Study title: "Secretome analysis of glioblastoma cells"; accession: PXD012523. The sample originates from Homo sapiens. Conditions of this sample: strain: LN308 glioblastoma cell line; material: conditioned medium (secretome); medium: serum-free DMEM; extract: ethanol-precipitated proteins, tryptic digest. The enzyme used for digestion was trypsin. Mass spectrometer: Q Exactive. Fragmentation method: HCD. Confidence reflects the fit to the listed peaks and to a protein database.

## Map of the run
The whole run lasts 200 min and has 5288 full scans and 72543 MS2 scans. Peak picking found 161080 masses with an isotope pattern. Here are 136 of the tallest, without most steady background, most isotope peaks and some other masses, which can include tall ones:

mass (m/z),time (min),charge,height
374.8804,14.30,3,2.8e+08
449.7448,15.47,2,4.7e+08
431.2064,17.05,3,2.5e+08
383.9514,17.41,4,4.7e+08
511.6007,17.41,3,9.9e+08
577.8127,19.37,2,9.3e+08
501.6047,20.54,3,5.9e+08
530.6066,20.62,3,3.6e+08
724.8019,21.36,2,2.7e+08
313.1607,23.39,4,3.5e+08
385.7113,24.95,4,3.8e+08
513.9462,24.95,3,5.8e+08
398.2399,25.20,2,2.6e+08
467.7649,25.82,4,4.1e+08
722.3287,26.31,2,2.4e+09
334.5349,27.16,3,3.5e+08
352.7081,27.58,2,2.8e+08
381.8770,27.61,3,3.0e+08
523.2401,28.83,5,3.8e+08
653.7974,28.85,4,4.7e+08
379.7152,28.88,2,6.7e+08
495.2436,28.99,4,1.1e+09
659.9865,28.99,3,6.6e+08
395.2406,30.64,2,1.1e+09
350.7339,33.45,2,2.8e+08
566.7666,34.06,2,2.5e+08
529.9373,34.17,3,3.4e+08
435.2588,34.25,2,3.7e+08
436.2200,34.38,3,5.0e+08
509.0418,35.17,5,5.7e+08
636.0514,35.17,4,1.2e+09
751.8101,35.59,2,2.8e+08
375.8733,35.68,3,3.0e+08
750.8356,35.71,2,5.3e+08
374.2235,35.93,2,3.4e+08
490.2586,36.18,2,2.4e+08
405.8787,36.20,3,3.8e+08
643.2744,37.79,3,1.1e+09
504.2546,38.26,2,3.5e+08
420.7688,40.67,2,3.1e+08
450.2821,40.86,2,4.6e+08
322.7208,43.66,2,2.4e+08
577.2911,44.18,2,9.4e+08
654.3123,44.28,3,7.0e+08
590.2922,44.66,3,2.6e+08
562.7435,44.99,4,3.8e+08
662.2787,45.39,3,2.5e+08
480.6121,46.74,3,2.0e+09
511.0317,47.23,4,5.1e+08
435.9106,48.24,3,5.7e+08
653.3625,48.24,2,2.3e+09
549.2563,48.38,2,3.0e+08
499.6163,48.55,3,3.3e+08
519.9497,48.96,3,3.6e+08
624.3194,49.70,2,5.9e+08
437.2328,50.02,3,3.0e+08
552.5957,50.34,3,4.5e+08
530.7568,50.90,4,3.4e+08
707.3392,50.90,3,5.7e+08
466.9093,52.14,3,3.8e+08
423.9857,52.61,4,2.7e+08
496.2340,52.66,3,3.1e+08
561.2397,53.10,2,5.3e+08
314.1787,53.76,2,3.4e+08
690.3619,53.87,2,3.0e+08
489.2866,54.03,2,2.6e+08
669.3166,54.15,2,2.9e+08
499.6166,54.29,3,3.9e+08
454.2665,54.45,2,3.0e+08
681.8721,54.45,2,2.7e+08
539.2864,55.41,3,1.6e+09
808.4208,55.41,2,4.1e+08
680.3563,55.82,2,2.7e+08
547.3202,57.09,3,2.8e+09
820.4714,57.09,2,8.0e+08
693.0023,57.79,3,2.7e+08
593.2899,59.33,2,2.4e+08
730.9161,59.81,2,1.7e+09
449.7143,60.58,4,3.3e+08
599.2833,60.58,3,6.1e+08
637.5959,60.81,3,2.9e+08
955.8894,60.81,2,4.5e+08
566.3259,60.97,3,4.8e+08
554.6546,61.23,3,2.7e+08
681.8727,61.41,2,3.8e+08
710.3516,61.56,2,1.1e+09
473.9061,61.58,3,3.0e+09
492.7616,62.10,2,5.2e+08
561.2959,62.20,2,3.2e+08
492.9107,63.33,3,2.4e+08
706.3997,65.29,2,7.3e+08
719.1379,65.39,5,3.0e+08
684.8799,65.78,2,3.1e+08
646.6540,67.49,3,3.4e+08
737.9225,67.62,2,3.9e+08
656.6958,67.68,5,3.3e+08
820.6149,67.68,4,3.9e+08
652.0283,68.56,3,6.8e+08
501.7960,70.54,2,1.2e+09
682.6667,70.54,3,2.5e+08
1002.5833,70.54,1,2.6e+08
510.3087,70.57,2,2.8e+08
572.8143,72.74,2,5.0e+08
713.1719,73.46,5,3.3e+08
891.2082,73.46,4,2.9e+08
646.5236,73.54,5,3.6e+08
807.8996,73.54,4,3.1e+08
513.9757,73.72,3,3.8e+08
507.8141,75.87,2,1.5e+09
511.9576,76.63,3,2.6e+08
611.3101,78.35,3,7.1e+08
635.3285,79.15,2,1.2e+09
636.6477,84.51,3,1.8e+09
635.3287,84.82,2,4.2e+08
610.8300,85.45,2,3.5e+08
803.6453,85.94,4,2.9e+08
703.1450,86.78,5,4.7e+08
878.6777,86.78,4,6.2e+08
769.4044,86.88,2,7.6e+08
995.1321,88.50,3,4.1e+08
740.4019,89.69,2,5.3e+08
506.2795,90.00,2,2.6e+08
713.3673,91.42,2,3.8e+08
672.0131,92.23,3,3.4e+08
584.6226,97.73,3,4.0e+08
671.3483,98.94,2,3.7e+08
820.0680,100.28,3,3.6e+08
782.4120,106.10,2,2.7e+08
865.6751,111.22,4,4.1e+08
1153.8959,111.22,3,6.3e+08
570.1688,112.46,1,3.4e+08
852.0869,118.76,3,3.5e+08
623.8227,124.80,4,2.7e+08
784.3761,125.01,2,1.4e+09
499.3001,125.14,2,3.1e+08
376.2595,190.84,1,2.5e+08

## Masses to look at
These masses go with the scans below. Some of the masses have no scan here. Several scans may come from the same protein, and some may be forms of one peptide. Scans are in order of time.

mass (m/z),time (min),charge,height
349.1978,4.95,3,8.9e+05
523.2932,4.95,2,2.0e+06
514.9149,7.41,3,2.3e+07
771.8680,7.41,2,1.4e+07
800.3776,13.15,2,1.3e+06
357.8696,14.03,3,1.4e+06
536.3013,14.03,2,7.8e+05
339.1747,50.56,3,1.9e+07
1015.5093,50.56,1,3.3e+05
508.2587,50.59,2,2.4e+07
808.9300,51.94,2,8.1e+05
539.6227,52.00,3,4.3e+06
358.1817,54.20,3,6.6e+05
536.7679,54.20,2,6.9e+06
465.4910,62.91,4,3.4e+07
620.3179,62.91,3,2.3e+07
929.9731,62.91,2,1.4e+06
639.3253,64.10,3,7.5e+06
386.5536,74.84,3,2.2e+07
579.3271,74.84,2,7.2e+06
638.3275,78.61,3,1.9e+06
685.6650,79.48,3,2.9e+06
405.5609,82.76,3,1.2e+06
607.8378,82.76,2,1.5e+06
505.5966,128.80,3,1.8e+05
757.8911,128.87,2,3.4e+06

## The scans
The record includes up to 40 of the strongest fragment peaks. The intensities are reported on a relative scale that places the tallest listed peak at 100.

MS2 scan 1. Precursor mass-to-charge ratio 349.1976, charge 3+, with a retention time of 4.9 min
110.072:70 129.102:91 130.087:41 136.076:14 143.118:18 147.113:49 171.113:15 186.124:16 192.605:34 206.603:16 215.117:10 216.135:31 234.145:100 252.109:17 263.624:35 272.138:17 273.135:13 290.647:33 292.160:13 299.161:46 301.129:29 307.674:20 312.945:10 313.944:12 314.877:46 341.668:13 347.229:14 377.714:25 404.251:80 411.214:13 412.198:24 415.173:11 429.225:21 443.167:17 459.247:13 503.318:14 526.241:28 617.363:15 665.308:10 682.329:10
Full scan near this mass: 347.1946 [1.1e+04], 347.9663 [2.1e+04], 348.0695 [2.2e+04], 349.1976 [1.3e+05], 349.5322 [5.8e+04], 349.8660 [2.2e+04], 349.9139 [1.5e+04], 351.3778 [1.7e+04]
Top candidate: KYHNVGLSK
Reliability: 99%
Not ruled out: none found
Source protein: Heterogeneous nuclear ribonucleoprotein D0 (HNRNPD, Q14103)
Fragment ions:
110.072 70 immonium H
129.102 91 y1-H2O
130.087 41 y1-NH3
136.076 14 immonium Y
143.118 18 internal-GL-CO
147.113 49 y1
171.113 15 internal-GL
186.124 16 n/a
192.605 34 n/a
206.603 16 b3-NH3^2
215.117 10 b3^2
216.135 31 y2-H2O
234.145 100 y2
252.109 17 internal-HN
263.624 35 b4-NH3^2
272.138 17 b4^2
273.135 13 internal-YH-CO
290.647 33 n/a
292.160 13 n/a
299.161 46 n/a
301.129 29 internal-YH
307.674 20 n/a
312.945 10 n/a
313.944 12 n/a
314.877 46 n/a
341.668 13 b6-NH3^2
347.229 14 y3
377.714 25 y7^2
404.251 80 y4
411.214 13 b3-H2O
412.198 24 b3-NH3
415.173 11 internal-YHN
429.225 21 b3
443.167 17 n/a
459.247 13 y8^2
503.318 14 y5
526.241 28 b4-NH3
617.363 15 y6
665.308 10 n/a
682.329 10 b6-NH3

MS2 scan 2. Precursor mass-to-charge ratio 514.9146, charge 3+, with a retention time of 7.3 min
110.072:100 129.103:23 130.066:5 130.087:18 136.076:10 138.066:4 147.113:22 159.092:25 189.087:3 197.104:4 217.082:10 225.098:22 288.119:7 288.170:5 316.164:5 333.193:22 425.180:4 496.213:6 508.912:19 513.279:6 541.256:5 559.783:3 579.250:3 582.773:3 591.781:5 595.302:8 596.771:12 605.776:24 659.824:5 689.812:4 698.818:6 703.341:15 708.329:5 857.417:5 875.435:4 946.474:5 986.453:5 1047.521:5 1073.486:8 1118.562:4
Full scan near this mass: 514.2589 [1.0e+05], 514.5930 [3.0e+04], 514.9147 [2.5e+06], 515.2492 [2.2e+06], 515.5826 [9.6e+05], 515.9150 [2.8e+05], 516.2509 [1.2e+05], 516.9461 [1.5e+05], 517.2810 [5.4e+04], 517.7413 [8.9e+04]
Top candidate: HSEAATAQREEWK
Reliability: 99%
Not ruled out: none found
Source protein: Heterogeneous nuclear ribonucleoprotein D0 (HNRNPD, Q14103)
Fragment ions:
110.072 100 immonium H
129.103 23 y1-H2O
130.066 5 n/a
130.087 18 y1-NH3
136.076 10 n/a
138.066 4 n/a
147.113 22 y1
159.092 25 immonium W
189.087 3 internal-SE-CO
197.104 4 a2
217.082 10 internal-SE
225.098 22 b2
288.119 7 internal-SEA
288.170 5 n/a
316.164 5 y2-NH3
333.193 22 y2
425.180 4 b4
496.213 6 b5
508.912 19 prec-H2O^3
513.279 6 n/a
541.256 5 b10^2
559.783 3 y9^2
579.250 3 b6-H2O
582.773 3 n/a
591.781 5 n/a
595.302 8 y10^2
596.771 12 b11-H2O^2
605.776 24 b11^2
659.824 5 y11^2
689.812 4 b12-H2O^2
698.818 6 b12^2
703.341 15 y12^2
708.329 5 n/a
857.417 5 n/a
875.435 4 y6
946.474 5 y7
986.453 5 n/a
1047.521 5 y8
1073.486 8 n/a
1118.562 4 y9

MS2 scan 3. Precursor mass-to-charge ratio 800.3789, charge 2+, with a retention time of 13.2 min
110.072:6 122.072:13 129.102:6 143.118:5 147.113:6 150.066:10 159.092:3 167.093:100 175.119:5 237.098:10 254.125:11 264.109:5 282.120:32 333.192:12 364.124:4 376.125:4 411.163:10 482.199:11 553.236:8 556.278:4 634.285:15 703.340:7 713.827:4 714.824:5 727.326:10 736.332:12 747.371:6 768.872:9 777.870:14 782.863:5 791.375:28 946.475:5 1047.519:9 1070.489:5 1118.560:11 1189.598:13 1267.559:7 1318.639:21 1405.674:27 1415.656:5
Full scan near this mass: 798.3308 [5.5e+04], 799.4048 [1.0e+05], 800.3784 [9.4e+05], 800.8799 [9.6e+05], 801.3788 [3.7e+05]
Against scan 2, the neutral mass is about 57.02 Da heavier. The peaks in common include that scan's y1, y2, y7, y8, y9 and y12^2. Moved by the same mass, divided by the ion's charge: scan 2's b2 to 282.120, b4 to 482.199, b5 to 553.236, b11^2 to 634.285, b12^2 to 727.326.
Top candidate: H[Carbamidomethyl]SEAATAQREEWK
Reliability: 60%
Not ruled out: [Carbamidomethyl]-HSEAATAQREEWK, probability 30%
Source protein: Heterogeneous nuclear ribonucleoprotein D0 (HNRNPD, Q14103)
Fragment ions (first sequence):
110.072 6 immonium H
122.072 13 n/a
129.102 6 y1-H2O
143.118 5 n/a
147.113 6 y1
150.066 10 n/a
159.092 3 immonium W
167.093 100 a1
175.119 5 n/a
237.098 10 n/a
254.125 11 a2
264.109 5 b2-H2O
282.120 32 b2
333.192 12 y2
364.124 4 n/a
376.125 4 n/a
411.163 10 b3
482.199 11 b4
553.236 8 b5
556.278 4 n/a
634.285 15 b11^2
703.340 7 y12^2
713.827 4 n/a
714.824 5 n/a
727.326 10 b12^2
736.332 12 n/a
747.371 6 n/a
768.872 9 n/a
777.870 14 n/a
782.863 5 n/a
791.375 28 prec-H2O^2
946.475 5 y7
1047.519 9 y8
1070.489 5 n/a
1118.560 11 y9
1189.598 13 y10
1267.559 7 b11
1318.639 21 y11
1405.674 27 y12
1415.656 5 n/a

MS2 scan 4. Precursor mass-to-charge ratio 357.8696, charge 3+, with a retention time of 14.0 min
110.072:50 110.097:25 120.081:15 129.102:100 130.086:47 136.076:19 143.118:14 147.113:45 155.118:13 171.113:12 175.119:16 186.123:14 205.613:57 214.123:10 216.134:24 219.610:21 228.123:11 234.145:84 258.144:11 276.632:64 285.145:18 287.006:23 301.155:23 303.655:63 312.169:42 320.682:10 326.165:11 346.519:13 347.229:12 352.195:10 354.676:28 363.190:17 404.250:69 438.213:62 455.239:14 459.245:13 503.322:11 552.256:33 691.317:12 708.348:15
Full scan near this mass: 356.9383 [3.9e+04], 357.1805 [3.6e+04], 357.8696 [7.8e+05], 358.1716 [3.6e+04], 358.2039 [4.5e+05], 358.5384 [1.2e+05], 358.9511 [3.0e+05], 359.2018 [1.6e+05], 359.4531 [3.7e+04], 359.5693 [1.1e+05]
Relative to scan 1, this peptide measures about 26.02 Da heavier. Recurring here: that scan's y1, y2, y3, y4, y5 and y8^2. Moved by the same mass, divided by the ion's charge: scan 1's b3 to 455.239, b3^2 to 228.123, b4^2 to 285.145.
Top candidate: [Delta:H(2)C(2)]-KYHNVGLSK
Reliability: 90%
Not ruled out: none found
Source protein: Heterogeneous nuclear ribonucleoprotein D0 (HNRNPD, Q14103)
Fragment ions:
110.072 50 immonium H
110.097 25 n/a
120.081 15 n/a
129.102 100 y1-H2O
130.086 47 y1-NH3
136.076 19 immonium Y
143.118 14 internal-GL-CO
147.113 45 y1
155.118 13 b1
171.113 12 internal-GL
175.119 16 n/a
186.123 14 n/a
205.613 57 n/a
214.123 10 n/a
216.134 24 y2-H2O
219.610 21 b3-NH3^2
228.123 11 b3^2
234.145 84 y2
258.144 11 internal-GLS
276.632 64 b4-NH3^2
285.145 18 b4^2
287.006 23 n/a
301.155 23 b2-NH3
303.655 63 n/a
312.169 42 n/a
320.682 10 n/a
326.165 11 b5-NH3^2
346.519 13 n/a
347.229 12 y3
352.195 10 prec-NH3^3
354.676 28 b6-NH3^2
363.190 17 b6^2
404.250 69 y4
438.213 62 b3-NH3
455.239 14 b3
459.245 13 y8^2
503.322 11 y5
552.256 33 b4-NH3
691.317 12 n/a
708.348 15 b6-NH3

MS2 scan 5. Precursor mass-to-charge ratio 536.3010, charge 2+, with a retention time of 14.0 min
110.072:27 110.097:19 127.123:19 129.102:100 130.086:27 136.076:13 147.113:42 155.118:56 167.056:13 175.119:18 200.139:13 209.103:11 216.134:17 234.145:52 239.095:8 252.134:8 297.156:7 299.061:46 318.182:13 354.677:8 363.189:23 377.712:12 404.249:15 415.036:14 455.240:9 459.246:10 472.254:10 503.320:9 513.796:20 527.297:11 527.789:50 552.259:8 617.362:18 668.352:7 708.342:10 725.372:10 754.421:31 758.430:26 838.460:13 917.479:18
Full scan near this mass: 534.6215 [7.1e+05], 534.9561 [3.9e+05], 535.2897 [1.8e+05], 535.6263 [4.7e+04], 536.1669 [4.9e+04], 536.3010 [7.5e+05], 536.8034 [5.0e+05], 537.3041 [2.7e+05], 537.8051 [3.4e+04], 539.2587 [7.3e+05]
Same neutral mass as scan 4, in a different charge state and at about the same time. Shared peaks include that scan's b1, b3, b6^2, y1, y2, y4, y5 and y8^2.
Top candidate: [Delta:H(2)C(2)]-KYHNVGLSK
Reliability: 90%
Not ruled out: none found
Source protein: Heterogeneous nuclear ribonucleoprotein D0 (HNRNPD, Q14103)
Fragment ions:
110.072 27 immonium H
110.097 19 n/a
127.123 19 a1
129.102 100 y1-H2O
130.086 27 y1-NH3
136.076 13 immonium Y
147.113 42 y1
155.118 56 b1
167.056 13 n/a
175.119 18 n/a
200.139 13 n/a
209.103 11 n/a
216.134 17 y2-H2O
234.145 52 y2
239.095 8 n/a
252.134 8 n/a
297.156 7 n/a
299.061 46 n/a
318.182 13 b2
354.677 8 b6-NH3^2
363.189 23 b6^2
377.712 12 y7^2
404.249 15 y4
415.036 14 n/a
455.240 9 b3
459.246 10 y8^2
472.254 10 n/a
503.320 9 y5
513.796 20 n/a
527.297 11 prec-H2O^2
527.789 50 prec-NH3^2
552.259 8 b4-NH3
617.362 18 y6
668.352 7 b5
708.342 10 b6-NH3
725.372 10 b6
754.421 31 y7
758.430 26 n/a
838.460 13 b7
917.479 18 y8

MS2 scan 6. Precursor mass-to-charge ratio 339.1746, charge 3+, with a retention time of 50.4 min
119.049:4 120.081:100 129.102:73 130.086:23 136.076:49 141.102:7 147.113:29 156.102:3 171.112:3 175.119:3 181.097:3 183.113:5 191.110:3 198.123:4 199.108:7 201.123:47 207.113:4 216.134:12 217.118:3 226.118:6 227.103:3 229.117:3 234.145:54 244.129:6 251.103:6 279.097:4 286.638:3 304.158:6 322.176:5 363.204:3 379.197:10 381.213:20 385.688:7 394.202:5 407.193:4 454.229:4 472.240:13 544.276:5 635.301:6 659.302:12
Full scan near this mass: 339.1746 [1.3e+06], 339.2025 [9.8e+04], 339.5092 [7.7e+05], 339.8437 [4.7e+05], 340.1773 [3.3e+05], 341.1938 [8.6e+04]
Top candidate: DLKDYFSK
Reliability: 99%
Not ruled out: none found
Source protein: Heterogeneous nuclear ribonucleoprotein D0 (HNRNPD, Q14103)
Fragment ions:
119.049 4 n/a
120.081 100 immonium F
129.102 73 y1-H2O
130.086 23 y1-NH3
136.076 49 immonium Y
141.102 7 n/a
147.113 29 y1
156.102 3 n/a
171.112 3 n/a
175.119 3 n/a
181.097 3 n/a
183.113 5 n/a
191.110 3 y3^2
198.123 4 n/a
199.108 7 n/a
201.123 47 a2
207.113 4 n/a
216.134 12 y2-H2O
217.118 3 y2-NH3
226.118 6 n/a
227.103 3 n/a
229.117 3 b2
234.145 54 y2
244.129 6 internal-KD
251.103 6 internal-DY-CO
279.097 4 internal-DY
286.638 3 n/a
304.158 6 n/a
322.176 5 n/a
363.204 3 y3-H2O
379.197 10 n/a
381.213 20 y3
385.688 7 y6-NH3^2
394.202 5 y6^2
407.193 4 internal-KDY
454.229 4 b4-H2O
472.240 13 b4
544.276 5 y4
635.301 6 b5
659.302 12 y5

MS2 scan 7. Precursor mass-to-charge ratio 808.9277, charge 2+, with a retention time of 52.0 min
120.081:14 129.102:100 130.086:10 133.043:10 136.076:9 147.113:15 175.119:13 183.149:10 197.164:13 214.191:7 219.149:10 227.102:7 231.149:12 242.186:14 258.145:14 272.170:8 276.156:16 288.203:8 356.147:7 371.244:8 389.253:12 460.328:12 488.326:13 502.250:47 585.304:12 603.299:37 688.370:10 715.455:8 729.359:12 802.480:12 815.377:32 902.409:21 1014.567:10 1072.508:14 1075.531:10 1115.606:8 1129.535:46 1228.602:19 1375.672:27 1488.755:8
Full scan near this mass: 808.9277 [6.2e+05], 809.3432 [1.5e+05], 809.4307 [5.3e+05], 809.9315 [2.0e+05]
Top candidate: KIFVGGLSPDTPEEK
Reliability: 99%
Not ruled out: none found
Source protein: Heterogeneous nuclear ribonucleoprotein D0 (HNRNPD, Q14103)
Fragment ions:
120.081 14 immonium F
129.102 100 y1-H2O
130.086 10 y1-NH3
133.043 10 n/a
136.076 9 n/a
147.113 15 y1
175.119 13 n/a
183.149 10 n/a
197.164 13 n/a
214.191 7 a2
219.149 10 n/a
227.102 7 internal-PE
231.149 12 n/a
242.186 14 b2
258.145 14 y2-H2O
272.170 8 n/a
276.156 16 y2
288.203 8 n/a
356.147 7 internal-PEE
371.244 8 b3-H2O
389.253 12 b3
460.328 12 a4
488.326 13 b4
502.250 47 y4
585.304 12 n/a
603.299 37 y5
688.370 10 n/a
715.455 8 b7
729.359 12 n/a
802.480 12 b8
815.377 32 y7
902.409 21 y8
1014.567 10 b10
1072.508 14 y10
1075.531 10 n/a
1115.606 8 b11
1129.535 46 y11
1228.602 19 y12
1375.672 27 y13
1488.755 8 y14

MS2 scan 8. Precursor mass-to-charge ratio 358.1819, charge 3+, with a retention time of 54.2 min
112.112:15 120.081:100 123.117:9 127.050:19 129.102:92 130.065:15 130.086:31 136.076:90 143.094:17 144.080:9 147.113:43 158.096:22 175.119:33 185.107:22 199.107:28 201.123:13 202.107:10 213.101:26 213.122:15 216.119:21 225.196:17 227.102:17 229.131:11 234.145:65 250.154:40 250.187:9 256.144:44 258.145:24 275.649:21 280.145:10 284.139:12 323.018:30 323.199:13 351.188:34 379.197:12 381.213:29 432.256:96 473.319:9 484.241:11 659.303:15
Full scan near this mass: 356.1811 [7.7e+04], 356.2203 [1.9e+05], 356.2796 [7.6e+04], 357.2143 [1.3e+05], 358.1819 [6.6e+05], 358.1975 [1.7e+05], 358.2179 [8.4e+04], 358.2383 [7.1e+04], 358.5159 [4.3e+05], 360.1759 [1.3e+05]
Top candidate: [Carbamidomethyl]-DLKDYFSK
Reliability: 45%
Not ruled out: DLK[Carbamidomethyl]DYFSK, probability 20%
Source protein: Heterogeneous nuclear ribonucleoprotein D0 (HNRNPD, Q14103), if the peptide is right
Fragment ions (first sequence):
112.112 15 n/a
120.081 100 immonium F
123.117 9 n/a
127.050 19 n/a
129.102 92 y1-H2O
130.065 15 n/a
130.086 31 y1-NH3
136.076 90 immonium Y
143.094 17 n/a
144.080 9 n/a
147.113 43 y1
158.096 22 n/a
175.119 33 n/a
185.107 22 n/a
199.107 28 b3-NH3^2
201.123 13 n/a
202.107 10 n/a
213.101 26 n/a
213.122 15 n/a
216.119 21 n/a
225.196 17 n/a
227.102 17 n/a
229.131 11 n/a
234.145 65 y2
250.154 40 n/a
250.187 9 n/a
256.144 44 n/a
258.145 24 a2
275.649 21 n/a
280.145 10 n/a
284.139 12 n/a
323.018 30 n/a
323.199 13 n/a
351.188 34 n/a
379.197 12 n/a
381.213 29 y3
432.256 96 n/a
473.319 9 n/a
484.241 11 n/a
659.303 15 y5

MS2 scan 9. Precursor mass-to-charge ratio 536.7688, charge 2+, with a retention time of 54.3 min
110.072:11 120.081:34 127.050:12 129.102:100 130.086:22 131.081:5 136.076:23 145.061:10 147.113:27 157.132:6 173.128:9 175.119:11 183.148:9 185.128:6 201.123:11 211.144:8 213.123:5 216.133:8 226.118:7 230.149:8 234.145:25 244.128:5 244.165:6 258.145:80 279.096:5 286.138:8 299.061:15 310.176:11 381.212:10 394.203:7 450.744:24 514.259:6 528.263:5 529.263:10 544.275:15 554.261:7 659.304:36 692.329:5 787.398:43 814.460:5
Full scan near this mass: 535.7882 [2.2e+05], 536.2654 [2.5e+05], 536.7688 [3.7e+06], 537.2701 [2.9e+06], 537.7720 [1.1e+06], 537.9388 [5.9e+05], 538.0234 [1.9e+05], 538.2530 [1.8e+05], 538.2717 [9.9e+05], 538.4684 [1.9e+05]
Against scan 6, the neutral mass is about 57.02 Da heavier. The peaks in common include that scan's y1, y2, y3, y4, y5 and y6^2. Shifted by that mass: scan 6's b2 to 286.138, b4 to 529.263, b5 to 692.329.
Top candidate: [Carbamidomethyl]-DLKDYFSK
Reliability: 85%
Not ruled out: none found
Source protein: Heterogeneous nuclear ribonucleoprotein D0 (HNRNPD, Q14103)
Fragment ions:
110.072 11 n/a
120.081 34 immonium F
127.050 12 n/a
129.102 100 y1-H2O
130.086 22 y1-NH3
131.081 5 n/a
136.076 23 immonium Y
145.061 10 a1
147.113 27 y1
157.132 6 n/a
173.128 9 n/a
175.119 11 n/a
183.148 9 n/a
185.128 6 n/a
201.123 11 n/a
211.144 8 n/a
213.123 5 n/a
216.133 8 y2-H2O
226.118 7 n/a
230.149 8 n/a
234.145 25 y2
244.128 5 internal-KD
244.165 6 n/a
258.145 80 a2
279.096 5 internal-DY
286.138 8 b2
299.061 15 n/a
310.176 11 n/a
381.212 10 y3
394.203 7 y6^2
450.744 24 y7^2
514.259 6 n/a
528.263 5 n/a
529.263 10 b4
544.275 15 y4
554.261 7 internal-KDYF
659.304 36 y5
692.329 5 b5
787.398 43 y6
814.460 5 n/a

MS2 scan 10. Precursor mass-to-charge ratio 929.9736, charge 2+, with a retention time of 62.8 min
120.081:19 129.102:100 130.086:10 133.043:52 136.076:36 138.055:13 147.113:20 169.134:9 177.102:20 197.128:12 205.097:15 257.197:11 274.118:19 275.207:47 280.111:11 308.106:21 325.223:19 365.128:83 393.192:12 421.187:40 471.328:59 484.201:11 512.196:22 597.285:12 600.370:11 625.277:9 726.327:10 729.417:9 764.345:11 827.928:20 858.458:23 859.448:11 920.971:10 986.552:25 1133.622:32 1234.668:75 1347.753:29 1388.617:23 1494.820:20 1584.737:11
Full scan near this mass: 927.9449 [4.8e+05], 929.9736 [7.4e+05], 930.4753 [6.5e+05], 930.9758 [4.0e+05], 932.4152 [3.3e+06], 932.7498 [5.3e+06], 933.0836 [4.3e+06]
Top candidate: GFC[Carbamidomethyl]FITFKEEEPVKK
Reliability: 99%
Not ruled out: none found
Source protein: Heterogeneous nuclear ribonucleoprotein D0 (HNRNPD, Q14103)
Fragment ions:
120.081 19 immonium F
129.102 100 y1-H2O
130.086 10 y1-NH3
133.043 52 immonium C(cam)
136.076 36 n/a
138.055 13 n/a
147.113 20 y1
169.134 9 internal-PV-CO
177.102 20 a2
197.128 12 internal-PV
205.097 15 b2
257.197 11 y2-H2O
274.118 19 n/a
275.207 47 y2
280.111 11 internal-FC[Carbamidomethyl]-CO
308.106 21 internal-FC[Carbamidomethyl]
325.223 19 internal-PVK
365.128 83 b3
393.192 12 n/a
421.187 40 internal-C[Carbamidomethyl]FI
471.328 59 y4
484.201 11 a4
512.196 22 b4
597.285 12 a5
600.370 11 y5
625.277 9 b5
726.327 10 b6
729.417 9 y6
764.345 11 n/a
827.928 20 y13^2
858.458 23 y7
859.448 11 n/a
920.971 10 prec-H2O^2
986.552 25 y8
1133.622 32 y9
1234.668 75 y10
1347.753 29 y11
1388.617 23 b11
1494.820 20 y12
1584.737 11 b13

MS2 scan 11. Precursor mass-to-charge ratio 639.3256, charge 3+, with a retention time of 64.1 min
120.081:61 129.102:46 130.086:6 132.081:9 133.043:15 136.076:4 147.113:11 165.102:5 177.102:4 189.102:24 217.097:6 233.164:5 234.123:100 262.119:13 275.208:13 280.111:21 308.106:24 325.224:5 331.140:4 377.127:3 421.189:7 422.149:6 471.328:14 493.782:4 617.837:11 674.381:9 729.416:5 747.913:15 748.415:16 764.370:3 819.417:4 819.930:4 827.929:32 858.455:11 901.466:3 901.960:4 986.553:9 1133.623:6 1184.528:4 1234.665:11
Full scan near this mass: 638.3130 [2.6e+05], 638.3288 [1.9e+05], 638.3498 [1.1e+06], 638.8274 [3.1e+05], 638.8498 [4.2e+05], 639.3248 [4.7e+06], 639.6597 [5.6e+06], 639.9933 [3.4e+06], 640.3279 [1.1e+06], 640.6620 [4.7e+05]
Relative to scan 10, the neutral mass is about 57.02 Da heavier. Shared peaks include that scan's y2, y4, y6, y7, y8, y9, y10 and y13^2. Shifted by that mass: scan 10's b2 to 262.119, b3 to 422.149.
Top candidate: [Carbamidomethyl]-GFC[Carbamidomethyl]FITFKEEEPVKK
Reliability: 80%
Not ruled out: none found
Source protein: Heterogeneous nuclear ribonucleoprotein D0 (HNRNPD, Q14103), if the peptide is right
Fragment ions:
120.081 61 immonium F
129.102 46 y1-H2O
130.086 6 y1-NH3
132.081 9 n/a
133.043 15 immonium C(cam)
136.076 4 n/a
147.113 11 y1
165.102 5 n/a
177.102 4 n/a
189.102 24 n/a
217.097 6 n/a
233.164 5 n/a
234.123 100 a2
262.119 13 b2
275.208 13 y2
280.111 21 internal-FC[Carbamidomethyl]-CO
308.106 24 internal-FC[Carbamidomethyl]
325.224 5 internal-PVK
331.140 4 n/a
377.127 3 n/a
421.189 7 internal-C[Carbamidomethyl]FI
422.149 6 b3
471.328 14 y4
493.782 4 y8^2
617.837 11 y10^2
674.381 9 y11^2
729.416 5 y6
747.913 15 y12^2
748.415 16 y12^2 M+1
764.370 3 n/a
819.417 4 y13-NH3^2
819.930 4 n/a
827.929 32 y13^2
858.455 11 y7
901.466 3 y14^2
901.960 4 y14^2 M+1
986.553 9 y8
1133.623 6 y9
1184.528 4 n/a
1234.665 11 y10

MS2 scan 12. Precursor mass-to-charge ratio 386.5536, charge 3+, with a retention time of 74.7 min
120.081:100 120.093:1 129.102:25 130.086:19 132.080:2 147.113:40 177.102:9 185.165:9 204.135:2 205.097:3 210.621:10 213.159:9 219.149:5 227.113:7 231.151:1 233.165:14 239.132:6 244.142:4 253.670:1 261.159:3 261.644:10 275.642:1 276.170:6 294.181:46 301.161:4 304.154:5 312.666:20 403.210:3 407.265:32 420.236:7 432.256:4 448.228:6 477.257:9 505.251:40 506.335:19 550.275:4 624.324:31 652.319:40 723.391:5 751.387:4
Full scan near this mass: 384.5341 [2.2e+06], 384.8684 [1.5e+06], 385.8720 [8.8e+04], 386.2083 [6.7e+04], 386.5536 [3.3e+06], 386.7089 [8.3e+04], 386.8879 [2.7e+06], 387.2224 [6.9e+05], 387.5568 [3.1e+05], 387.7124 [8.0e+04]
Top candidate: SRGFGFVLFK
Reliability: 99%
Not ruled out: none found
Source protein: Heterogeneous nuclear ribonucleoprotein D0 (HNRNPD, Q14103) (or a close relative)
Fragment ions:
120.081 100 immonium F
120.093 1 n/a
129.102 25 y1-H2O
130.086 19 y1-NH3
132.080 2 n/a
147.113 40 y1
177.102 9 internal-GF-CO
185.165 9 internal-VL-CO
204.135 2 y3^2
205.097 3 internal-GF
210.621 10 n/a
213.159 9 internal-VL
219.149 5 n/a
227.113 7 b2-NH3
231.151 1 n/a
233.165 14 internal-LF-CO
239.132 6 n/a
244.142 4 b2
253.670 1 y4^2
261.159 3 internal-LF
261.644 10 n/a
275.642 1 n/a
276.170 6 y2-H2O
294.181 46 y2
301.161 4 b3
304.154 5 n/a
312.666 20 n/a
403.210 3 n/a
407.265 32 y3
420.236 7 a4
432.256 4 n/a
448.228 6 b4
477.257 9 a5
505.251 40 b5
506.335 19 y4
550.275 4 n/a
624.324 31 a6
652.319 40 b6
723.391 5 a7
751.387 4 b7

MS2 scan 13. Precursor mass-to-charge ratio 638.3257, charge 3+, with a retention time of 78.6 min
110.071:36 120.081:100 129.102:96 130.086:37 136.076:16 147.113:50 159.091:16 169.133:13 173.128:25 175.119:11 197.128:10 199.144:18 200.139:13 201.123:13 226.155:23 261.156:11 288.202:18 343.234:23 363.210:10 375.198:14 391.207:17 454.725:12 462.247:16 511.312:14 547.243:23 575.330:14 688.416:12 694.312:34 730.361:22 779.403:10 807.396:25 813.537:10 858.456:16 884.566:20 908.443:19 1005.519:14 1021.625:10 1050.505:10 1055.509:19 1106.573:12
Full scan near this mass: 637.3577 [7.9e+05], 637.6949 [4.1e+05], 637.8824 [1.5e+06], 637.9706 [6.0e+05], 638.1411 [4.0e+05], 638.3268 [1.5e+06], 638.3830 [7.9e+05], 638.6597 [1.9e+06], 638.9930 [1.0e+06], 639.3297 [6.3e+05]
Top candidate: [Delta:H(2)C(2)]-RGFC[Carbamidomethyl]FITFKEEEPVK
Reliability: 80%
Not ruled out: none found
Source protein: Heterogeneous nuclear ribonucleoprotein D0 (HNRNPD, Q14103), if the peptide is right
Fragment ions:
110.071 36 n/a
120.081 100 immonium F
129.102 96 y1-H2O
130.086 37 y1-NH3
136.076 16 n/a
147.113 50 y1
159.091 16 n/a
169.133 13 internal-PV-CO
173.128 25 n/a
175.119 11 n/a
197.128 10 internal-PV
199.144 18 n/a
200.139 13 n/a
201.123 13 n/a
226.155 23 n/a
261.156 11 n/a
288.202 18 n/a
343.234 23 y3
363.210 10 n/a
375.198 14 n/a
391.207 17 n/a
454.725 12 b7^2
462.247 16 n/a
511.312 14 n/a
547.243 23 b4
575.330 14 n/a
688.416 12 n/a
694.312 34 b5
730.361 22 y6
779.403 10 a6
807.396 25 b6
813.537 10 n/a
858.456 16 y7
884.566 20 n/a
908.443 19 b7
1005.519 14 y8
1021.625 10 n/a
1050.505 10 n/a
1055.509 19 b8
1106.573 12 y9

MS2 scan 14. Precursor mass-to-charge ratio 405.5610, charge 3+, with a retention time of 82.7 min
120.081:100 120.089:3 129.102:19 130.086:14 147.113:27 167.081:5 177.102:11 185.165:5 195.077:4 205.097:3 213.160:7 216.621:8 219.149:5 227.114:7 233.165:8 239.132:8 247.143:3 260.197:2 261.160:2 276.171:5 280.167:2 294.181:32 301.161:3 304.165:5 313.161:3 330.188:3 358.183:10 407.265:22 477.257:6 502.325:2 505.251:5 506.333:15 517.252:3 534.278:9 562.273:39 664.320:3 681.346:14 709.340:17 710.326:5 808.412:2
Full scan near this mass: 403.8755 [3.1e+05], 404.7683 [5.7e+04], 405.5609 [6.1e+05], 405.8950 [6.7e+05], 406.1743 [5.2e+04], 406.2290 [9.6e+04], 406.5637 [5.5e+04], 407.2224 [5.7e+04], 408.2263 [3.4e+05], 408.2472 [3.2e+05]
Against scan 12, this peptide measures about 57.02 Da heavier. Recurring here: scan 12's y1, y2, y3 and y4. Shifted by that mass: scan 12's b2 to 301.161, b3 to 358.183, b4 to 505.251, b5 to 562.273, b6 to 709.340.
Top candidate: [Carbamidomethyl]-SRGFGFVLFK
Reliability: 70%
Not ruled out: none found
Source protein: Heterogeneous nuclear ribonucleoprotein D0 (HNRNPD, Q14103) (or a close relative), if the peptide is right
Fragment ions:
120.081 100 immonium F
120.089 3 n/a
129.102 19 y1-H2O
130.086 14 y1-NH3
147.113 27 y1
167.081 5 n/a
177.102 11 internal-GF-CO
185.165 5 internal-VL-CO
195.077 4 n/a
205.097 3 internal-GF
213.160 7 internal-VL
216.621 8 n/a
219.149 5 internal-FV-CO
227.114 7 n/a
233.165 8 internal-LF-CO
239.132 8 n/a
247.143 3 internal-FV
260.197 2 n/a
261.160 2 internal-LF
276.171 5 y2-H2O
280.167 2 n/a
294.181 32 y2
301.161 3 b2
304.165 5 internal-GFV
313.161 3 n/a
330.188 3 a3
358.183 10 b3
407.265 22 y3
477.257 6 a4
502.325 2 n/a
505.251 5 b4
506.333 15 y4
517.252 3 n/a
534.278 9 a5
562.273 39 b5
664.320 3 n/a
681.346 14 a6
709.340 17 b6
710.326 5 n/a
808.412 2 b7

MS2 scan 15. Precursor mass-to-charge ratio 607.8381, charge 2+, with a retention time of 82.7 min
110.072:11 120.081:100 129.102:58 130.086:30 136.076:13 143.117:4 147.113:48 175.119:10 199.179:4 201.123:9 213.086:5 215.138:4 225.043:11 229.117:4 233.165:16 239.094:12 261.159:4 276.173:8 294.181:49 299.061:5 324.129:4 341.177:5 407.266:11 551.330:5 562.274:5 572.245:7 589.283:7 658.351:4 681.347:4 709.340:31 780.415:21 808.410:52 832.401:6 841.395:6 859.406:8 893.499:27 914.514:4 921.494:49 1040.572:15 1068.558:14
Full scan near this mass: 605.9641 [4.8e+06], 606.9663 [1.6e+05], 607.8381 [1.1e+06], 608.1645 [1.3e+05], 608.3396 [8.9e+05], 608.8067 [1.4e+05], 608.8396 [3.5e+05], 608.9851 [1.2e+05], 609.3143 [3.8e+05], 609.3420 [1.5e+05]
Compared with scan 12, this peptide measures about 57.02 Da heavier. The peaks in common include that scan's y1, y2 and y3. Shifted by that mass: scan 12's b5 to 562.274, b6 to 709.340, b7 to 808.410.
Top candidate: [Carbamidomethyl]-SRGFGFVLFK
Reliability: 60%
Not ruled out: none found
Source protein: Heterogeneous nuclear ribonucleoprotein D0 (HNRNPD, Q14103) (or a close relative), if the peptide is right
Fragment ions:
110.072 11 n/a
120.081 100 immonium F
129.102 58 y1-H2O
130.086 30 y1-NH3
136.076 13 n/a
143.117 4 n/a
147.113 48 y1
175.119 10 n/a
199.179 4 n/a
201.123 9 n/a
213.086 5 n/a
215.138 4 n/a
225.043 11 n/a
229.117 4 n/a
233.165 16 internal-LF-CO
239.094 12 n/a
261.159 4 internal-LF
276.173 8 y2-H2O
294.181 49 y2
299.061 5 n/a
324.129 4 n/a
341.177 5 n/a
407.266 11 y3
551.330 5 n/a
562.274 5 b5
572.245 7 n/a
589.283 7 n/a
658.351 4 n/a
681.347 4 a6
709.340 31 b6
780.415 21 a7
808.410 52 b7
832.401 6 n/a
841.395 6 n/a
859.406 8 n/a
893.499 27 a8
914.514 4 y8
921.494 49 b8
1040.572 15 a9
1068.558 14 b9

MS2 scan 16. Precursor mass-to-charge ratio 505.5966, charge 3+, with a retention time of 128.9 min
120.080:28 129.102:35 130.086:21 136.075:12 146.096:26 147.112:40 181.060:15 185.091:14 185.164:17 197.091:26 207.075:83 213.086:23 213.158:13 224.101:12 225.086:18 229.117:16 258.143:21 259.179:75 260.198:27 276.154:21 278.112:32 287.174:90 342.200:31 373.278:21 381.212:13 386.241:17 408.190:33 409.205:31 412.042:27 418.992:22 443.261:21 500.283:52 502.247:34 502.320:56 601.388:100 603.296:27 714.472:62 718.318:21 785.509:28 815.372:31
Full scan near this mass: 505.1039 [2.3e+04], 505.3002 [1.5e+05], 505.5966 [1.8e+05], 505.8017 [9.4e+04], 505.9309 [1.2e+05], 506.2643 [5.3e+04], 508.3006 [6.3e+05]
Compared with scan 7, this peptide measures about 102.07 Da lighter. The peaks in common include that scan's y1, y2, y4, y5 and y7. Moved by the same mass: scan 7's b3 to 287.174 (b2 here).
Top candidate: [Delta:H(2)C(2)]-IFVGGLSPDTPEEK
Reliability: 90%
Not ruled out: none found
Source protein: Heterogeneous nuclear ribonucleoprotein D0 (HNRNPD, Q14103)
Fragment ions:
120.080 28 immonium F
129.102 35 y1-H2O
130.086 21 y1-NH3
136.075 12 n/a
146.096 26 n/a
147.112 40 y1
181.060 15 n/a
185.091 14 internal-SP
185.164 17 n/a
197.091 26 n/a
207.075 83 n/a
213.086 23 internal-PD
213.158 13 n/a
224.101 12 n/a
225.086 18 n/a
229.117 16 n/a
258.143 21 y2-H2O
259.179 75 a2
260.198 27 n/a
276.154 21 y2
278.112 32 n/a
287.174 90 b2
342.200 31 n/a
373.278 21 n/a
381.212 13 n/a
386.241 17 b3
408.190 33 y7^2
409.205 31 n/a
412.042 27 n/a
418.992 22 n/a
443.261 21 b4
500.283 52 b5
502.247 34 y4
502.320 56 n/a
601.388 100 n/a
603.296 27 y5
714.472 62 n/a
718.318 21 y6
785.509 28 n/a
815.372 31 y7

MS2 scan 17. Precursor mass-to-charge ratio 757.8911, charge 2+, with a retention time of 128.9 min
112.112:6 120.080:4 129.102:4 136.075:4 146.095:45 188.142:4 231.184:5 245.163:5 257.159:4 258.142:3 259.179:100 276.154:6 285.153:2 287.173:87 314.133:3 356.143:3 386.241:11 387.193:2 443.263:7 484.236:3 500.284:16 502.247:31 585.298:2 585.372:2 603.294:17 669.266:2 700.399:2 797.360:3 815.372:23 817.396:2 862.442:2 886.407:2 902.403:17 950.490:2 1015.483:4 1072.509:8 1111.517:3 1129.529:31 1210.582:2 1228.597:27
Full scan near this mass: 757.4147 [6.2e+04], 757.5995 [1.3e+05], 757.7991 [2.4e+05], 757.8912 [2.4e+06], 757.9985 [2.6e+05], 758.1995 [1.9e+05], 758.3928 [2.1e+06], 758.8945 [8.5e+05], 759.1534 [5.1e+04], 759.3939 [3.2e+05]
The same neutral mass as scan 16, in a different charge state and at about the same time. Recurring here: scan 16's b2, b3, b4, b5, y2, y4, y5 and y7.
Top candidate: [Delta:H(2)C(2)]-IFVGGLSPDTPEEK
Reliability: 85%
Not ruled out: none found
Source protein: Heterogeneous nuclear ribonucleoprotein D0 (HNRNPD, Q14103)
Fragment ions:
112.112 6 a1
120.080 4 immonium F
129.102 4 y1-H2O
136.075 4 n/a
146.095 45 n/a
188.142 4 n/a
231.184 5 n/a
245.163 5 n/a
257.159 4 n/a
258.142 3 y2-H2O
259.179 100 a2
276.154 6 y2
285.153 2 n/a
287.173 87 b2
314.133 3 internal-PDT
356.143 3 internal-PEE
386.241 11 b3
387.193 2 n/a
443.263 7 b4
484.236 3 y4-H2O
500.284 16 b5
502.247 31 y4
585.298 2 n/a
585.372 2 n/a
603.294 17 y5
669.266 2 internal-PDTPEE
700.399 2 b7
797.360 3 y7-H2O
815.372 23 y7
817.396 2 n/a
862.442 2 n/a
886.407 2 n/a
902.403 17 y8
950.490 2 n/a
1015.483 4 y9
1072.509 8 y10
1111.517 3 y11-H2O
1129.529 31 y11
1210.582 2 y12-H2O
1228.597 27 y12

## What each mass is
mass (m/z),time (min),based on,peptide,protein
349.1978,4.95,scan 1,KYHNVGLSK,HNRNPD
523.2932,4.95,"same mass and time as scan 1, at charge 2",KYHNVGLSK,HNRNPD
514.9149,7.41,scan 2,HSEAATAQREEWK,HNRNPD
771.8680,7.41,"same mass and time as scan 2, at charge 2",HSEAATAQREEWK,HNRNPD
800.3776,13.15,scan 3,H[Carbamidomethyl]SEAATAQREEWK (site uncertain),HNRNPD
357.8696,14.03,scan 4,[Delta:H(2)C(2)]-KYHNVGLSK,HNRNPD
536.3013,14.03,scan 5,[Delta:H(2)C(2)]-KYHNVGLSK,HNRNPD
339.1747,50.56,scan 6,DLKDYFSK,HNRNPD
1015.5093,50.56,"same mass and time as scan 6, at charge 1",DLKDYFSK,HNRNPD
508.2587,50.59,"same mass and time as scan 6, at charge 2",DLKDYFSK,HNRNPD
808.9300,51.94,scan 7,KIFVGGLSPDTPEEK,HNRNPD
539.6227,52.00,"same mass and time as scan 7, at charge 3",KIFVGGLSPDTPEEK,HNRNPD
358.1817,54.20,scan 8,[Carbamidomethyl]-DLKDYFSK (only a guess),"HNRNPD, if the peptide is right"
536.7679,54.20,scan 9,[Carbamidomethyl]-DLKDYFSK,HNRNPD
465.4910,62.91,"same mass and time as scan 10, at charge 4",GFC[Carbamidomethyl]FITFKEEEPVKK,HNRNPD
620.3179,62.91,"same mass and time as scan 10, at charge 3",GFC[Carbamidomethyl]FITFKEEEPVKK,HNRNPD
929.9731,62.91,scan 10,GFC[Carbamidomethyl]FITFKEEEPVKK,HNRNPD
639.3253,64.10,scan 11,[Carbamidomethyl]-GFC[Carbamidomethyl]FITFKEEEPVKK (uncertain),"HNRNPD, if the peptide is right"
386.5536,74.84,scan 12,SRGFGFVLFK,HNRNPD (or a close relative)
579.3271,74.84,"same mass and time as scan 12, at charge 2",SRGFGFVLFK,HNRNPD (or a close relative)
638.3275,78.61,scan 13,[Delta:H(2)C(2)]-RGFC[Carbamidomethyl]FITFKEEEPVK (uncertain),"HNRNPD, if the peptide is right"
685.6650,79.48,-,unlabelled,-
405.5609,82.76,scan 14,[Carbamidomethyl]-SRGFGFVLFK (uncertain),"HNRNPD (or a close relative), if the peptide is right"
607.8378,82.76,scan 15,[Carbamidomethyl]-SRGFGFVLFK (uncertain),"HNRNPD (or a close relative), if the peptide is right"
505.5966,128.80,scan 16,[Delta:H(2)C(2)]-IFVGGLSPDTPEEK,HNRNPD
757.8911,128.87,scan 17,[Delta:H(2)C(2)]-IFVGGLSPDTPEEK,HNRNPD

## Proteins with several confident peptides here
- Scans 1, 2, 3, 4, 5, 6, 7, 9, 10, 12, 16 and 17: 7 peptides of Heterogeneous nuclear ribonucleoprotein D0 (HNRNPD, Q14103). These scans cover residues 86-98, 112-119, 137-146, 183-197, 224-238 and 243-251 of its 355 residues. 1 of the peptides could also come from a close relative. Scans 8, 11, 13, 14 and 15 may belong here too.